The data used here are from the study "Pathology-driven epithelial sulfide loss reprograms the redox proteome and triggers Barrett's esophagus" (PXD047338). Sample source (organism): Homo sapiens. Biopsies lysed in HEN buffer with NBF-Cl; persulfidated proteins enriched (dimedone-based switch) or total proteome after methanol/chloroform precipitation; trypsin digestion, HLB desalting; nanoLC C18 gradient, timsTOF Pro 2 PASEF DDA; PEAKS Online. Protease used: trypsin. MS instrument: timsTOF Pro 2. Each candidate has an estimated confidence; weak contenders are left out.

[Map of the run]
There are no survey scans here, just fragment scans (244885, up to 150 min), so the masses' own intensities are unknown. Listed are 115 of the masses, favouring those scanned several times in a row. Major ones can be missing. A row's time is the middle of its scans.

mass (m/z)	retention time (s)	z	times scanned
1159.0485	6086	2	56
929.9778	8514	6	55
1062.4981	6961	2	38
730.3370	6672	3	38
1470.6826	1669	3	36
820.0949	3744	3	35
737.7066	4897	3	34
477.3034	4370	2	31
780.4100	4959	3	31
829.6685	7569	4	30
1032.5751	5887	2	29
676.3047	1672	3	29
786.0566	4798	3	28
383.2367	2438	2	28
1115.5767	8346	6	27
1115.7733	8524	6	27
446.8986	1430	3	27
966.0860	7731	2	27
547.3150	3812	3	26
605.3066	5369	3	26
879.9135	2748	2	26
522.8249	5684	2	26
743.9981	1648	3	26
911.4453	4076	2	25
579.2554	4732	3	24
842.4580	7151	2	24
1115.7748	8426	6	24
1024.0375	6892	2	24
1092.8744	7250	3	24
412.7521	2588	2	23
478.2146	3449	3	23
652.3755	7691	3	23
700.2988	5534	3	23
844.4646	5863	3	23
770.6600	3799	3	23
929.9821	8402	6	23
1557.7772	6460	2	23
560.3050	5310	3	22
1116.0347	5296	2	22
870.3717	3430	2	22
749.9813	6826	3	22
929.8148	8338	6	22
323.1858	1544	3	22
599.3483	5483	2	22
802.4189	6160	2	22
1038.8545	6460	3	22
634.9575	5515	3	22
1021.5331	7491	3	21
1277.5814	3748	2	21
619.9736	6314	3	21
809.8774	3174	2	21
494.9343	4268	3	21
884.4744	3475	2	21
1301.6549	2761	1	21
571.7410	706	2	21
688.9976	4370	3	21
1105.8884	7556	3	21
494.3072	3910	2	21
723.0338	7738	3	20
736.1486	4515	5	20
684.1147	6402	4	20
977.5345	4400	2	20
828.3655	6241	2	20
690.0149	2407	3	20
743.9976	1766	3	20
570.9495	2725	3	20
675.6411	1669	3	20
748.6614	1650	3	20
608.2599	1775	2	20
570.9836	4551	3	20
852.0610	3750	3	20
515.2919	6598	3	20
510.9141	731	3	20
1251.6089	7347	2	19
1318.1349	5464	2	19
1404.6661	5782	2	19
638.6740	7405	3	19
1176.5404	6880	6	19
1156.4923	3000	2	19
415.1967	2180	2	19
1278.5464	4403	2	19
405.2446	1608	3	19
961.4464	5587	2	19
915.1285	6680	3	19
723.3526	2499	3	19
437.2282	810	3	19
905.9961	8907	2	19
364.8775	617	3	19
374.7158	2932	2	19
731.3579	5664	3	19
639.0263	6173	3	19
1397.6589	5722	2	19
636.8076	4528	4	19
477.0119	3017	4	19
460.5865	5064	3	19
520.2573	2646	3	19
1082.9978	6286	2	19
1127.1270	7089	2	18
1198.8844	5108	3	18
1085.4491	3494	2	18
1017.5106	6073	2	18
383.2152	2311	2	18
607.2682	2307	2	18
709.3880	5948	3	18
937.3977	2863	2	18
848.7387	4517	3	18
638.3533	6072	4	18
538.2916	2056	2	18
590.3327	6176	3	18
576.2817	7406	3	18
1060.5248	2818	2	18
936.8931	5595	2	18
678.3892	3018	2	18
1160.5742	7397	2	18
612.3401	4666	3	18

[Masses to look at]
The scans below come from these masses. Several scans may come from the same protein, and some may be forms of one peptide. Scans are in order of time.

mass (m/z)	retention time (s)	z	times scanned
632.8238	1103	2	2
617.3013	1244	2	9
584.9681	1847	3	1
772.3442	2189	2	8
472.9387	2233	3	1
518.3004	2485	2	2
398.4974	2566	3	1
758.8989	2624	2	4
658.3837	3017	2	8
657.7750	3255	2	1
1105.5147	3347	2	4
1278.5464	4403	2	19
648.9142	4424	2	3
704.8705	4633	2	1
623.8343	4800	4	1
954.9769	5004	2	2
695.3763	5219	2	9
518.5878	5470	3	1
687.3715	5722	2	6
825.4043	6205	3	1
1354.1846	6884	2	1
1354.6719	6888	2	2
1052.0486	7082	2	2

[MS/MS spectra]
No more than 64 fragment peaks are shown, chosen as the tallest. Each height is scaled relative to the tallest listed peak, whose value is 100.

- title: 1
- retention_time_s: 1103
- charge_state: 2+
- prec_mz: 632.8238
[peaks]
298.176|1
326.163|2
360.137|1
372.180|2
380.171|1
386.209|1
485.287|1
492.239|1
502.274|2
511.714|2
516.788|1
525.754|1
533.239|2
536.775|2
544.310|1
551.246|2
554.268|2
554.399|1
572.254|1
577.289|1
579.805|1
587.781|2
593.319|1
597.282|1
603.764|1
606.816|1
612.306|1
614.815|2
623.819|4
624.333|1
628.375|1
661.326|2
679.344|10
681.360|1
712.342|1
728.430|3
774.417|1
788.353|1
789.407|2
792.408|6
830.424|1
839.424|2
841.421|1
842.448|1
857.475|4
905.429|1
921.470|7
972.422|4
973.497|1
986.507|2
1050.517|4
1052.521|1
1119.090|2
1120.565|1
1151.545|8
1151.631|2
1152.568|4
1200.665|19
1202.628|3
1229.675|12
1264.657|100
Best match: LTEELKEQM(ox)K
Reliability: 99%
Other possibilities: none in contention
From: Structural maintenance of chromosomes protein 1A (SMC1A, Q14683)
Interpreted peaks:
  525.754 y8++
  533.239 y4-H2O+
  551.246 y4+
  623.819 prec-H2O++
  661.326 y5-H2O+
  679.344 y5+
  728.430 y6-CH4SO+
  774.417 y6-H2O+
  857.475 y7-CH4SO+
  921.470 y7+
  986.507 y8-CH4SO+
  1050.517 y8+
  1151.545 y9+

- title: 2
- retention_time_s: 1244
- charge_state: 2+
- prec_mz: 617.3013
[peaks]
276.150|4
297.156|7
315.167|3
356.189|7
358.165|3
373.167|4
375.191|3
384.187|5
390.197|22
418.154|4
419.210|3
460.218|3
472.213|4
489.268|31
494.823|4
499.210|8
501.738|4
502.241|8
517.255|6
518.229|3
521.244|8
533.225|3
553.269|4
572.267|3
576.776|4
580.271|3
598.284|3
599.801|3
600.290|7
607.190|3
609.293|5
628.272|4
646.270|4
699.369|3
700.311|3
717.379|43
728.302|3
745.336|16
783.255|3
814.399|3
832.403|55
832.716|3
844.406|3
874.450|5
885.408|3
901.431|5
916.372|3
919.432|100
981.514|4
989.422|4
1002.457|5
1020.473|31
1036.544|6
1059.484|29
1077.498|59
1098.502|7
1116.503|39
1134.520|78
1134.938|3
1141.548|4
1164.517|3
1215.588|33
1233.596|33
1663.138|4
Best match: VGGTSDVEVNEK
Reliability: 99%
Other possibilities: none in contention
From: 60 kDa heat shock protein, mitochondrial (HSPD1, P10809)
Interpreted peaks:
  276.150 y2+
  297.156 b4-H2O+
  315.167 b4+
  373.167 y3-NH3+
  384.187 b5-H2O+
  390.197 y3+
  460.218 y8++
  489.268 y4+
  499.210 b6-H2O+
  501.738 y9-H2O++
  502.241 y9-NH3++
  598.284 b7-H2O+
  600.290 y5-H2O+
  699.369 y6-H2O+
  717.379 y6+
  745.336 b8+
  814.399 y7-H2O+
  832.403 y7+
  844.406 b9+
  901.431 y8-H2O+
  919.432 y8+
  1002.457 y9-H2O+
  1020.473 y9+
  1059.484 y10-H2O+
  1077.498 y10+
  1116.503 y11-H2O+
  1134.520 y11+
  1233.596 prec+

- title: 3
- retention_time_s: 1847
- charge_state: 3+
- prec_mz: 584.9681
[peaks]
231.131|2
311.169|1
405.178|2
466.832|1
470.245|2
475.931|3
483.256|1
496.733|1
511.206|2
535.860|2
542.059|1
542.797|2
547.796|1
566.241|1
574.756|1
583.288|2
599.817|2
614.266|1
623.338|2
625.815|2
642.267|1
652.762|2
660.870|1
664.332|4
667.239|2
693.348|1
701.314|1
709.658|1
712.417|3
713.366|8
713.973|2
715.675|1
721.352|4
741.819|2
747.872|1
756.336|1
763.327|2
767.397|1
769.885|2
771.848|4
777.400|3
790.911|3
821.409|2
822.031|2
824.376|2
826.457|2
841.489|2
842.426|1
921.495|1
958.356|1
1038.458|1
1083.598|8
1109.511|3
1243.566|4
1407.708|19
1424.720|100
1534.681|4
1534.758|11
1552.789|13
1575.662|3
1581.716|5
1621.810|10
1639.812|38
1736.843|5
Best match: ISQPEDSRQPNNVIR
Reliability: 99%
Other possibilities: none in contention
From: SUZ RNA-binding domain-containing (SZRD1, Q7Z422)
Interpreted peaks:
  311.169 b3-H2O+
  599.817 y10++
  664.332 y11++
  712.417 y6+
  1083.598 y9+
  1407.708 y12-NH3+
  1424.720 y12+
  1534.758 y13-H2O+
  1552.789 y13+
  1621.810 y14-H2O+
  1639.812 y14+

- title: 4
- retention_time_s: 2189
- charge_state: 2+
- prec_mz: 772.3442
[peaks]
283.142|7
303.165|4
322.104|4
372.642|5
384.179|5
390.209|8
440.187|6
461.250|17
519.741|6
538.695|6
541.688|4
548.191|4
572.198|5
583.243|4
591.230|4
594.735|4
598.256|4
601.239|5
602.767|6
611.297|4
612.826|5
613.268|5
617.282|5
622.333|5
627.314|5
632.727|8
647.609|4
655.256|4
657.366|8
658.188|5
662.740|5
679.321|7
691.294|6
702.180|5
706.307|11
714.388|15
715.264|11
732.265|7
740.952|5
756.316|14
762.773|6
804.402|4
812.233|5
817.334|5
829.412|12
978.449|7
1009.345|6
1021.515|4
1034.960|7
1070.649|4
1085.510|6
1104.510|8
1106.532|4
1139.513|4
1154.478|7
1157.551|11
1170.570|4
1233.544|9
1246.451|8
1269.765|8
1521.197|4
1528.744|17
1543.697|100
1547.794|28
Best match: FYEQM(ox)N(deam)GPVAGASR
Reliability: 99%
Other possibilities: none in contention
From: Elongation factor 1-delta (EEF1D, P29692)
Interpreted peaks:
  283.142 a2+
  390.209 y4+
  440.187 b3+
  461.250 y5+
  617.282 y12++
  657.366 y7+
  714.388 y8+
  715.264 b5+
  829.412 y9+
  1104.510 y11+
  1154.478 b10+
  1233.544 y12+

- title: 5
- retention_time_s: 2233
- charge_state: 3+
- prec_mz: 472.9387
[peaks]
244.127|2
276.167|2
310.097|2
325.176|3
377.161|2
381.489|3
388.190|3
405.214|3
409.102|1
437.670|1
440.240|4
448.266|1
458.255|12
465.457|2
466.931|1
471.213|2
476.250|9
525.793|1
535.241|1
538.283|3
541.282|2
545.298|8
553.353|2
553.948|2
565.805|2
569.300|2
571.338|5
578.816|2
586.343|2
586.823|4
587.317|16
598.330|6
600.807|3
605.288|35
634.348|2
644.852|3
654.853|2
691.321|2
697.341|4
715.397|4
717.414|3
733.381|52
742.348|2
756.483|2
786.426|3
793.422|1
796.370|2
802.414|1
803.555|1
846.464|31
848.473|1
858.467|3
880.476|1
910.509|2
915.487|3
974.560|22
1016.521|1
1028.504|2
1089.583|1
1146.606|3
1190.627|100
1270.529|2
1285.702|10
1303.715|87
Best match: ILTDKLKEAETR
Reliability: 99%
Other possibilities: none in contention
From: Isoform 2 of Tropomyosin alpha-3 chain (TPM3, P06753-2) (or a close relative)
Interpreted peaks:
  244.127 internal-DK
  276.167 y2+
  405.214 y3+
  466.931 prec-H2O+++
  476.250 y4+
  545.298 y9++
  571.338 b5+
  586.823 y10-H2O++
  587.317 y10-NH3++
  605.288 y5+
  733.381 y6+
  846.464 y7+
  974.560 y8+
  1089.583 y9+
  1190.627 y10+
  1285.702 y11-H2O+
  1303.715 y11+

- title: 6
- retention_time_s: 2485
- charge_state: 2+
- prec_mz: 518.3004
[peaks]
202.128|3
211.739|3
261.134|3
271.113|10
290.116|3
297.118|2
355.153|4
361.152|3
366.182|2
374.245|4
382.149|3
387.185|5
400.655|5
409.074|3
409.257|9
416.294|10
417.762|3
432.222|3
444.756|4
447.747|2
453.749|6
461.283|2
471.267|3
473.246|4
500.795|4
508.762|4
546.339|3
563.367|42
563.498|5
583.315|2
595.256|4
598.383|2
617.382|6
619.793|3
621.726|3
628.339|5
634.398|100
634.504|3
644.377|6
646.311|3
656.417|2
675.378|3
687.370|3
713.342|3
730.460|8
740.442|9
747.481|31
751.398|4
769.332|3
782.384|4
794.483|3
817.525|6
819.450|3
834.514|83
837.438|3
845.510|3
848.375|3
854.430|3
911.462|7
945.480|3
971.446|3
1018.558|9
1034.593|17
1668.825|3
Best match: SNSLAFIKR
Reliability: 99%
Other possibilities: none in contention
From: Cytoplasmic dynein 1 heavy chain 1 (DYNC1H1, Q14204)
Interpreted peaks:
  374.245 y6++
  416.294 y3+
  417.762 y7++
  546.339 y4-NH3+
  563.367 y4+
  634.398 y5+
  730.460 y6-NH3+
  747.481 y6+
  834.514 y7+

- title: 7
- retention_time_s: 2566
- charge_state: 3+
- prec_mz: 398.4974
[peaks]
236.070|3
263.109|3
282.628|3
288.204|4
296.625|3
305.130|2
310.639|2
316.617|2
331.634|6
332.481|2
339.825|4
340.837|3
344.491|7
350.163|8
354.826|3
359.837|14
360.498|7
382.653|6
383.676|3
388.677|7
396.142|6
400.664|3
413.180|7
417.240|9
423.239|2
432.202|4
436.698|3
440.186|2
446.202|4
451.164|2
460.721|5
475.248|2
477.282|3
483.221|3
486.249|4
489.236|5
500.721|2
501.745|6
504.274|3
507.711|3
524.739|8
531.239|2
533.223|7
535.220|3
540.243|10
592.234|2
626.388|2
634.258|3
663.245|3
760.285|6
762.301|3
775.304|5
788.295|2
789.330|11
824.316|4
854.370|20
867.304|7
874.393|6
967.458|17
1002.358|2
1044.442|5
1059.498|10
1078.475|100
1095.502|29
Best match: no peptide assigned

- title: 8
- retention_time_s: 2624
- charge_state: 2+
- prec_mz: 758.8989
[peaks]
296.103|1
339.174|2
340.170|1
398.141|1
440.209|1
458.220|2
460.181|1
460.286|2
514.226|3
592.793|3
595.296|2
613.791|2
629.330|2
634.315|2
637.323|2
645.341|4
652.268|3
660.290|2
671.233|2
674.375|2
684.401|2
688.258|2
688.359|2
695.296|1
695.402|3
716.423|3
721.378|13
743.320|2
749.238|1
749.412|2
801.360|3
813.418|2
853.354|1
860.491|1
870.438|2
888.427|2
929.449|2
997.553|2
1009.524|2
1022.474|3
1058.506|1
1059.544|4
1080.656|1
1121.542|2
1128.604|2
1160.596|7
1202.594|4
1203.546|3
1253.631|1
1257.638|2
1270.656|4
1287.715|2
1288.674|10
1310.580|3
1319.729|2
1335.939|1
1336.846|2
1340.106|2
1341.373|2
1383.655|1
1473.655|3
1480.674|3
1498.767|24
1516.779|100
Best match: EVQTN(deam)DLKEVVNK
Reliability: 65%
Other possibilities: none of these (prob. 35%)
From: Small ribosomal subunit protein eS1 (RPS3A, P61247), if the peptide is right
Interpreted peaks:
  440.209 b4-H2O+
  458.220 b4+
  671.233 b6-NH3+
  716.423 y6+
  801.360 b7+
  929.449 b8+
  1058.506 b9+
  1059.544 y9+
  1160.596 y10+
  1270.656 y11-H2O+
  1288.674 y11+
  1516.779 prec+

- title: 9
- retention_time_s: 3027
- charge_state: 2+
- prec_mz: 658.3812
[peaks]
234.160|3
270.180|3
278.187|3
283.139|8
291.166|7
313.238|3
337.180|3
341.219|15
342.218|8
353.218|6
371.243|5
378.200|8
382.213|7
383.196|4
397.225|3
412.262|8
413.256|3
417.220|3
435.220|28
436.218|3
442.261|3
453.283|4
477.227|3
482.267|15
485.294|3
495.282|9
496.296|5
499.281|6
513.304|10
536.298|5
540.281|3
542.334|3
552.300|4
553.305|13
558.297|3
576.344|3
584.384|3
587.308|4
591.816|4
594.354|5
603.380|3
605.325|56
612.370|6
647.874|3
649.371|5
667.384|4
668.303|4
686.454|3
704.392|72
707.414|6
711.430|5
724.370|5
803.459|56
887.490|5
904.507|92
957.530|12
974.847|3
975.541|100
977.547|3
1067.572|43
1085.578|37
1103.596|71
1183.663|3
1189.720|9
Best match: VLQATVVAVGSGSK
Reliability: 99%
Other possibilities: none in contention
From: 10 kDa heat shock protein, mitochondrial (HSPE1, P61604)
Interpreted peaks:
  270.180 internal-VVA
  291.166 y3+
  341.219 b3+
  378.200 y4+
  412.262 b4+
  435.220 y5+
  513.304 b5+
  552.300 y12++
  587.308 y7-H2O+
  594.354 b6-H2O+
  605.325 y7+
  612.370 b6+
  649.371 prec-H2O++
  704.392 y8+
  711.430 b7+
  803.459 y9+
  887.490 y10-NH3+
  904.507 y10+
  957.530 y11-H2O+
  975.541 y11+
  1085.578 y12-H2O+
  1103.596 y12+

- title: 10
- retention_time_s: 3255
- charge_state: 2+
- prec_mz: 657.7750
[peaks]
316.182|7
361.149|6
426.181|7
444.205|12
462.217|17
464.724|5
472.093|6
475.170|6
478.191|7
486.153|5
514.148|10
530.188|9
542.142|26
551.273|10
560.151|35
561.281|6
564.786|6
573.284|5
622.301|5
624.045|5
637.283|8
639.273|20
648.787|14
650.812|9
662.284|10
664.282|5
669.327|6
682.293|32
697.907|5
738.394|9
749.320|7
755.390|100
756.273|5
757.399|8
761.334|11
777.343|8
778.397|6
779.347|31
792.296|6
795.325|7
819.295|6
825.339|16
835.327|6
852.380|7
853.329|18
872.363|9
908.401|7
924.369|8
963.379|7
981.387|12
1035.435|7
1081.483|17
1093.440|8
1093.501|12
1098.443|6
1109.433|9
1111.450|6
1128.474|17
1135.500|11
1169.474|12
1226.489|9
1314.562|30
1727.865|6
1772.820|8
Best match: ADGYEPPVQESV with an aluminium ion in place of three protons (+23.958 Da); the site is not settled
Reliability: 90%
Other possibilities: none in contention
From: Small ribosomal subunit protein eS1 (RPS3A, P61247)
Interpreted peaks:
  444.205 y4-H2O+
  462.217 y4+
  542.142 b5-H2O+
  560.151 b5+
  561.281 y5+
  755.390 y7+
  835.327 b8-H2O+
  853.329 b8+
  908.401 y8+
  963.379 b9-H2O+
  981.387 b9+
  1111.450 y10-NH3+
  1128.474 y10+
  1226.489 y11-NH3+

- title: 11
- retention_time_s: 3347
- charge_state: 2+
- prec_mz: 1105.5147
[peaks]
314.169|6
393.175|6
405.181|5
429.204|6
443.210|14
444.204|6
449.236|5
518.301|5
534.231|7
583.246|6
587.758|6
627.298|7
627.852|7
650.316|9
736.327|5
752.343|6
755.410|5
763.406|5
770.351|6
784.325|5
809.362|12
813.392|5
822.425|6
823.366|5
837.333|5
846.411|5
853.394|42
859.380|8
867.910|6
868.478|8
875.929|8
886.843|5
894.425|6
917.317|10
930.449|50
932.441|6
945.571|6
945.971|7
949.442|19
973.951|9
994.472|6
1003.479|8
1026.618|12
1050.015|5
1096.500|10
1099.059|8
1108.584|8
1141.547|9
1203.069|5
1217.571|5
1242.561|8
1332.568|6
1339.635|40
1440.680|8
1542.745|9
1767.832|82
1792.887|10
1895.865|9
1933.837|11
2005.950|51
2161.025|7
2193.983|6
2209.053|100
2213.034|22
Best match: (ac)-ATVEPETTPTPNPPTTEEEK
Reliability: 90%
Other possibilities: none in contention
From: Eukaryotic translation initiation factor 4E (EIF4E, P06730)
Interpreted peaks:
  314.169 b3+
  443.210 b4+
  534.231 y4+
  627.298 internal-PETTPT
  736.327 y6+
  752.343 b7-H2O+
  770.351 b7+
  853.394 b8-H2O+
  930.449 y8+
  1096.500 prec-H2O++
  1141.547 y10+
  1242.561 y11+
  1339.635 y12+
  1440.680 y13+
  1767.832 y16+

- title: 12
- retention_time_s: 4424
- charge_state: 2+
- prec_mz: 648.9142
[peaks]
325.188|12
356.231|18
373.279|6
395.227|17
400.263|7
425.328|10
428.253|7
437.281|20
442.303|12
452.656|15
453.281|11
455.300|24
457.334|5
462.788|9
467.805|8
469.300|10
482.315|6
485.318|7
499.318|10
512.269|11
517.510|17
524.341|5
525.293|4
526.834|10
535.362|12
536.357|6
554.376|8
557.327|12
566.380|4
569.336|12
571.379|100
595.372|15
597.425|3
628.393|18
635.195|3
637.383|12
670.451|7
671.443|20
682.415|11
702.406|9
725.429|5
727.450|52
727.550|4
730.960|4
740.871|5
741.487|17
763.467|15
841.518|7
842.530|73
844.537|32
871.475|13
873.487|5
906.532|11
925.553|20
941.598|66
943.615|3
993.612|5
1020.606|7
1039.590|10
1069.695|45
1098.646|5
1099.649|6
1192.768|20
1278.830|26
Best match: NLKVTAVPTLLK
Reliability: 99%
Other possibilities: none in contention
From: Thioredoxin domain-containing protein 17 (TXNDC17, Q9BRA2)
Interpreted peaks:
  356.231 b3+
  373.279 y3+
  437.281 b4-H2O+
  442.303 internal-LKVT
  455.300 b4+
  462.788 b9++
  526.834 y10-NH3++
  535.362 y10++
  571.379 y5+
  670.451 y6+
  741.487 y7+
  842.530 y8+
  906.532 b9-H2O+
  941.598 y9+
  1020.606 b10-NH3+
  1069.695 y10+

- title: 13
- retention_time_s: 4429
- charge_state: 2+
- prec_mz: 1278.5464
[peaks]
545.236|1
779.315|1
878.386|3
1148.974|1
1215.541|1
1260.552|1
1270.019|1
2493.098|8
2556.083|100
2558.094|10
Best match: IM(ox)QSSSEVGYDAM(diox)AGDFVNMVEK
Reliability: 20%
Other possibilities: IM(ox)QSSSEVGYDAMAGDFVNM(diox)VEK (prob. 15%); none of these (prob. 65%)
From: 60 kDa heat shock protein, mitochondrial (HSPD1, P10809), if the peptide is right
Interpreted peaks, taking the likeliest candidate:
  545.236 b5-H2O+
  779.315 b7+
  878.386 b8+
  1270.019 prec-NH3++
  2556.083 prec+

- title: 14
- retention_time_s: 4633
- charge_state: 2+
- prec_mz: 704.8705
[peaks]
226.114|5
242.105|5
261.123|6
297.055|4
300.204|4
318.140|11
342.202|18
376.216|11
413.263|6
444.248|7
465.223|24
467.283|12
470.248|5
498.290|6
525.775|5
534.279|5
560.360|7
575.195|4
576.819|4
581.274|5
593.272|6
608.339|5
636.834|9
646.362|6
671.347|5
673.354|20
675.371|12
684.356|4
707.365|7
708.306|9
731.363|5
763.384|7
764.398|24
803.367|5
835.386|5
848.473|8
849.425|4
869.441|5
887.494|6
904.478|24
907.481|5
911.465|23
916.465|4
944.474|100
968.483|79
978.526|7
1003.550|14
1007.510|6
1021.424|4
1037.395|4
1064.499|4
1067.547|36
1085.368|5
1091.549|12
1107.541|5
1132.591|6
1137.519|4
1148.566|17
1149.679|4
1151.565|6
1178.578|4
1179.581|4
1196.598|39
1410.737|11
Best match: VLEVGFGM(ox)AIAASK
Reliability: 99%
Other possibilities: none in contention
From: Guanidinoacetate N-methyltransferase (GAMT, Q14353)
Interpreted peaks:
  342.202 b3+
  376.216 y4+
  498.290 b5+
  525.775 y11-NH3++
  534.279 y11++
  707.365 y7+
  764.398 y8+
  849.425 b8+
  911.465 y9+
  968.483 y10+
  1003.550 y11-CH4SO+
  1067.547 y11+
  1132.591 y12-CH4SO+
  1178.578 y12-H2O+
  1179.581 y12-NH3+
  1196.598 y12+

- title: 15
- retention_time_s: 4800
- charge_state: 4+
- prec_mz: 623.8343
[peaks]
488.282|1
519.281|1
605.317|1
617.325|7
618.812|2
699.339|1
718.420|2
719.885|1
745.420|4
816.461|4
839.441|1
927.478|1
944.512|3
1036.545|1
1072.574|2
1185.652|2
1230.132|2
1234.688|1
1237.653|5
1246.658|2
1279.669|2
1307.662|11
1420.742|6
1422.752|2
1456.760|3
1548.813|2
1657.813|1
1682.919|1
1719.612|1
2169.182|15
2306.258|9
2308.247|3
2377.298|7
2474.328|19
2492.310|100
Best match: unknown

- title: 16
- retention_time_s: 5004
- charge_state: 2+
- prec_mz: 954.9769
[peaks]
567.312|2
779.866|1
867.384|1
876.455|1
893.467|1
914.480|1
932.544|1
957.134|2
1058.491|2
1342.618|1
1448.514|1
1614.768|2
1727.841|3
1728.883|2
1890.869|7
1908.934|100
Best match: NRPTSISWDGLDSGKLY
Reliability: 55%
Other possibilities: none of these (prob. 45%)
From: Phosphatidylethanolamine-binding protein 1 (PEBP1, P30086), if the peptide is right
Interpreted peaks:
  567.312 y5+
  1342.618 b12+
  1614.768 b15+
  1727.841 b16+
  1908.934 prec+

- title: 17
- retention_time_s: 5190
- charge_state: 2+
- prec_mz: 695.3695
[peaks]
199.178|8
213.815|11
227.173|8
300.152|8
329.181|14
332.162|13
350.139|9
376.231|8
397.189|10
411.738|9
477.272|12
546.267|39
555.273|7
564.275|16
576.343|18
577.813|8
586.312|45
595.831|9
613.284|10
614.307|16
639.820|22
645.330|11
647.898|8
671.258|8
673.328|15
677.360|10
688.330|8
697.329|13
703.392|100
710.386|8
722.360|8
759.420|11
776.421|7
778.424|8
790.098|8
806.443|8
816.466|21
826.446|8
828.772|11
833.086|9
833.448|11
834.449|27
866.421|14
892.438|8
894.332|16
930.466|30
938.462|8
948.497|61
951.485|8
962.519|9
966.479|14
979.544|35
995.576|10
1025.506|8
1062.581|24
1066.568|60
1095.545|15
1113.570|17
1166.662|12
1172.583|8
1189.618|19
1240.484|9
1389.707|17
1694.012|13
Best match: SIQLDGLVW(ox)GASK
Reliability: 50%
Other possibilities: none of these (prob. 50%)
From: Elongation factor 1-delta (EEF1D, P29692), if the peptide is right
Interpreted peaks:
  329.181 b3+
  546.267 y5-H2O+
  564.275 y5+
  586.312 y11-H2O++
  614.307 b6+
  645.330 y6-H2O+
  776.421 y7+
  833.448 y8+
  930.466 y9-H2O+
  1172.583 y11-NH3+
  1189.618 y11+

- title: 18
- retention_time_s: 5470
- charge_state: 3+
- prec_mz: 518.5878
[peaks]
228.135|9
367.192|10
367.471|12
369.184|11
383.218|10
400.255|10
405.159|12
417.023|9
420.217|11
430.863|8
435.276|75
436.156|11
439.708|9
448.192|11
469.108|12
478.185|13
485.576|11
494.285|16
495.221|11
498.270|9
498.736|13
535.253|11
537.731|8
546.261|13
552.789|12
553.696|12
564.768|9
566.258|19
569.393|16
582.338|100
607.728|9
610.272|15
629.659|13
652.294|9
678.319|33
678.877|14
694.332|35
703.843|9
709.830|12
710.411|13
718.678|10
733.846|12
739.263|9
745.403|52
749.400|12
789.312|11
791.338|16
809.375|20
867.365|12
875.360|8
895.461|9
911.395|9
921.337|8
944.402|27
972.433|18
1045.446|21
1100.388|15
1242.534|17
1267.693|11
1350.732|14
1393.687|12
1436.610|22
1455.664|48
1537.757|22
Best match: VVLDDKDYFLFR, carrying an aluminium ion in place of three protons (+23.958 Da) at an undetermined site
Reliability: 90%
Other possibilities: none in contention
From: 10 kDa heat shock protein, mitochondrial (HSPE1, P61604)
Interpreted peaks:
  435.276 y3+
  582.338 y4+
  678.319 y10++
  694.332 b6+
  745.403 y5+
  791.338 b7-H2O+
  809.375 b7+
  972.433 b8+
  1242.534 y9+

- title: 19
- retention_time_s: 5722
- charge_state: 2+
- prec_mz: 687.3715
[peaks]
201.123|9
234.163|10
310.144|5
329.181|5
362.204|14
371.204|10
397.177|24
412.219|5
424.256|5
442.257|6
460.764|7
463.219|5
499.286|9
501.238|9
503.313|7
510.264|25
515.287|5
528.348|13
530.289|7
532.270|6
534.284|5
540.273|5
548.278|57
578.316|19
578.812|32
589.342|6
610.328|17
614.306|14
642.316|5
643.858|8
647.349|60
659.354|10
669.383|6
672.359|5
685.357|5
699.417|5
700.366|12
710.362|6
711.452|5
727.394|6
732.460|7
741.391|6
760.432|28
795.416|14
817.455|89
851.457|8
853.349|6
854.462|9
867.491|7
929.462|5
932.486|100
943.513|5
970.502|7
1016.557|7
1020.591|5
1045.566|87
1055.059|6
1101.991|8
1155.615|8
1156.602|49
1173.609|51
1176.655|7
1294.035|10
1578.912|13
Best match: SIQLDGLVWGASK
Reliability: 99%
Other possibilities: none in contention
From: Elongation factor 1-delta (EEF1D, P29692)
Interpreted peaks:
  201.123 b2+
  329.181 b3+
  362.204 y4+
  424.256 b4-H2O+
  548.278 y5+
  578.316 y11-H2O++
  614.306 b6+
  643.858 y12++
  647.349 y6+
  710.362 b7-NH3+
  727.394 b7+
  760.432 y7+
  817.455 y8+
  932.486 y9+
  1045.566 y10+
  1155.615 y11-H2O+
  1156.602 y11-NH3+

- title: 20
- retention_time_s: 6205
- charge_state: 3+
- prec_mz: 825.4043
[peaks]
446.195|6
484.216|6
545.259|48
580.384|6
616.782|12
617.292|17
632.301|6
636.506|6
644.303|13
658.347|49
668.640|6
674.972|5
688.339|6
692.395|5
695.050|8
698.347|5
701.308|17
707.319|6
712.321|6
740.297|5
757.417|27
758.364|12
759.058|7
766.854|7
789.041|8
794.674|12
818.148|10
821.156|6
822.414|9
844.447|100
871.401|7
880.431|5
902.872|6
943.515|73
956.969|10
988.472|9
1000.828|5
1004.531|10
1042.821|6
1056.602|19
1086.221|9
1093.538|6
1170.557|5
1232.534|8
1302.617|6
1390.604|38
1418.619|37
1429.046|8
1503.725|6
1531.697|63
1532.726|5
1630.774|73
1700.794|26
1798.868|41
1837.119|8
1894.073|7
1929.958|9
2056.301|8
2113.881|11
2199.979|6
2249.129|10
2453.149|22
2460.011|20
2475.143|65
Best match: M(ox)GLKDTPTQEDWLVSVLPEGSR
Reliability: 90%
Other possibilities: none in contention
From: Xaa-Pro aminopeptidase 1 (XPNPEP1, Q9NQW7)
Interpreted peaks:
  545.259 y5+
  616.782 b11++
  644.303 b6-H2O+
  658.347 y6+
  701.308 b12-NH3++
  757.417 y7+
  844.447 y8+
  943.515 y9+
  956.969 b17-NH3++
  988.472 b9+
  1056.602 y10+
  1232.534 b11+
  1418.619 b12+
  1531.697 b13+
  1630.774 b14+
  1700.794 b15-NH3+
  1798.868 b16-H2O+
  1929.958 b17+

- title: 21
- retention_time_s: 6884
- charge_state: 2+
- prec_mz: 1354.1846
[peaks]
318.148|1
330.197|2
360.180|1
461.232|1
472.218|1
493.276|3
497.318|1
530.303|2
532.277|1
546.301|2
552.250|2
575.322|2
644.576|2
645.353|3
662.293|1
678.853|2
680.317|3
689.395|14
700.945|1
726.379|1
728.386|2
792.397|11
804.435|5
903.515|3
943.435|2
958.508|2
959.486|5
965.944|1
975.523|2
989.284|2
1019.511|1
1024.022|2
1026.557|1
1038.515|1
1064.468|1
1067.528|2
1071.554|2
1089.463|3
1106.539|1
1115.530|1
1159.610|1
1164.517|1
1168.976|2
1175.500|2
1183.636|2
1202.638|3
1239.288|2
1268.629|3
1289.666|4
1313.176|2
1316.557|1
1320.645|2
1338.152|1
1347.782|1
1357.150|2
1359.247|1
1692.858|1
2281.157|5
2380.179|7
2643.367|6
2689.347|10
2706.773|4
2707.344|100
Best match: VIDVFAM(ox)PQSGTGVSVEAVDPVFQAK
Reliability: 90%
Other possibilities: none in contention
From: 26S proteasome non-ATPase regulatory subunit 14 (PSMD14, O00487)
Interpreted peaks:
  493.276 y4+
  575.322 y5-NH3+
  645.353 b6+
  689.395 y6+
  792.397 b7+
  804.435 y7+
  958.508 y19++
  1067.528 y21++
  1202.638 y11+
  1289.666 y12+
  2380.179 y23+
  2707.344 prec+

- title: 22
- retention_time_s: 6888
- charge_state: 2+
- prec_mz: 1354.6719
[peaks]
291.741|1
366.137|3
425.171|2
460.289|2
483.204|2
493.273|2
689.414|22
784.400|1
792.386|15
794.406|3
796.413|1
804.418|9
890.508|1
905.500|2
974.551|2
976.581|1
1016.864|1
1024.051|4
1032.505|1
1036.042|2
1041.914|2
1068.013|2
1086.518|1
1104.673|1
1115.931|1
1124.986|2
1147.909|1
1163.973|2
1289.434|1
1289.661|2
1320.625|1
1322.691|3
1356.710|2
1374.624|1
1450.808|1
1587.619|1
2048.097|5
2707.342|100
Compared with scan 21, this peptide measures about 0.97 Da heavier. Recurring here: that scan's b7+, y4+, y7+ and y12+. Moved by the same mass, divided by the ion's charge: scan 21's y21++ to 1068.013.
Best match: VIDVFAM(ox)PQ(deam)SGTGVSVEAVDPVFQAK
Reliability: 50%
Other possibilities: VIDVFAM(ox)PQSGTGVSVEAVDPVFQAK selected as M+1 (prob. 10%); none of these (prob. 40%)
From: 26S proteasome non-ATPase regulatory subunit 14 (PSMD14, O00487), if the peptide is right
Interpreted peaks, taking the likeliest candidate:
  493.273 y4+
  792.386 b7+
  804.418 y7+
  1032.505 y20++
  1068.013 y21++
  1289.661 y12+

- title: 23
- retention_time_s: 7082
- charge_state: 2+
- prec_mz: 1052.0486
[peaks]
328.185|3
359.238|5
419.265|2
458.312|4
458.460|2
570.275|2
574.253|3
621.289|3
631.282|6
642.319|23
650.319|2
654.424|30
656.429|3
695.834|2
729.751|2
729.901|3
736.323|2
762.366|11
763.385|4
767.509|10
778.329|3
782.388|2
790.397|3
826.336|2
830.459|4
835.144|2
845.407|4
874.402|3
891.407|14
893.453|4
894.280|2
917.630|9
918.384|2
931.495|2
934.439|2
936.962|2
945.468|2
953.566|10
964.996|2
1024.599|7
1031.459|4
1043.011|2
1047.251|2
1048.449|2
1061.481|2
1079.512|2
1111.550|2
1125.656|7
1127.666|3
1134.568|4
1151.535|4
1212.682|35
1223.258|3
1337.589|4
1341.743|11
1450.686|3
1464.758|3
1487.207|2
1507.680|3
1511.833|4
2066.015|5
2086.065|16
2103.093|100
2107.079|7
Best match: ELSDFGLESTAGEIPVVAIR
Reliability: 99%
Other possibilities: none in contention
From: Protein disulfide-isomerase A3 (PDIA3, P30101)
Interpreted peaks:
  359.238 y3+
  458.312 y4+
  574.253 b5-H2O+
  631.282 b6-H2O+
  654.424 y6+
  762.366 b7+
  767.509 y7+
  891.407 b8+
  953.566 y9+
  1024.599 y10+
  1061.481 b10-H2O+
  1125.656 y11+
  1212.682 y12+
  1341.743 y13+
  1511.833 y15+
  2103.093 prec+

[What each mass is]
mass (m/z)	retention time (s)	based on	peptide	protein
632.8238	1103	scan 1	LTEELKEQM(ox)K	SMC1A
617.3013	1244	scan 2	VGGTSDVEVNEK	HSPD1
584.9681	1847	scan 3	ISQPEDSRQPNNVIR	SZRD1
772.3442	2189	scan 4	FYEQM(ox)N(deam)GPVAGASR	EEF1D
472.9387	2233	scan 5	ILTDKLKEAETR	TPM3 (or a close relative)
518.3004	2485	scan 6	SNSLAFIKR	DYNC1H1
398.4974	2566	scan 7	unlabelled	-
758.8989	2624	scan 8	EVQTN(deam)DLKEVVNK (uncertain)	RPS3A, if the peptide is right
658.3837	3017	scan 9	VLQATVVAVGSGSK	HSPE1
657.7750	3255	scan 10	ADGYEPPVQESV, carrying an aluminium ion in place of three protons (+23.958 Da) at an undetermined site	RPS3A
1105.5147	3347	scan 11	(ac)-ATVEPETTPTPNPPTTEEEK	EIF4E
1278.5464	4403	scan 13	IM(ox)QSSSEVGYDAM(diox)AGDFVNMVEK (only a guess)	HSPD1, if the peptide is right
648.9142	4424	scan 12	NLKVTAVPTLLK	TXNDC17
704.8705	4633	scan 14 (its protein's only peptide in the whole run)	VLEVGFGM(ox)AIAASK	GAMT (rests on one peptide)
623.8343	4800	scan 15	unlabelled	-
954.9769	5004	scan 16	NRPTSISWDGLDSGKLY (uncertain)	PEBP1, if the peptide is right
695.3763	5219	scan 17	SIQLDGLVW(ox)GASK (uncertain)	EEF1D, if the peptide is right
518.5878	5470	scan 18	VVLDDKDYFLFR with an aluminium ion in place of three protons (+23.958 Da) (unlocalised)	HSPE1
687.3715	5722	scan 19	SIQLDGLVWGASK	EEF1D
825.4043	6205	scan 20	M(ox)GLKDTPTQEDWLVSVLPEGSR	XPNPEP1
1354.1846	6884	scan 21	VIDVFAM(ox)PQSGTGVSVEAVDPVFQAK	PSMD14
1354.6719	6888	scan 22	VIDVFAM(ox)PQ(deam)SGTGVSVEAVDPVFQAK (uncertain)	PSMD14, if the peptide is right
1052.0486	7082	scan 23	ELSDFGLESTAGEIPVVAIR	PDIA3

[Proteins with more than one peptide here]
- Scans 4 and 19: 2 peptides of Elongation factor 1-delta (EEF1D, P29692). These scans cover residues 25-38 and 220-232 of its 281 residues. Scan 17 may belong here too.
- Scans 9 and 18: 2 peptides of 10 kDa heat shock protein, mitochondrial (HSPE1, P61604). These scans cover residues 41-54 and 81-92 of its 102 residues.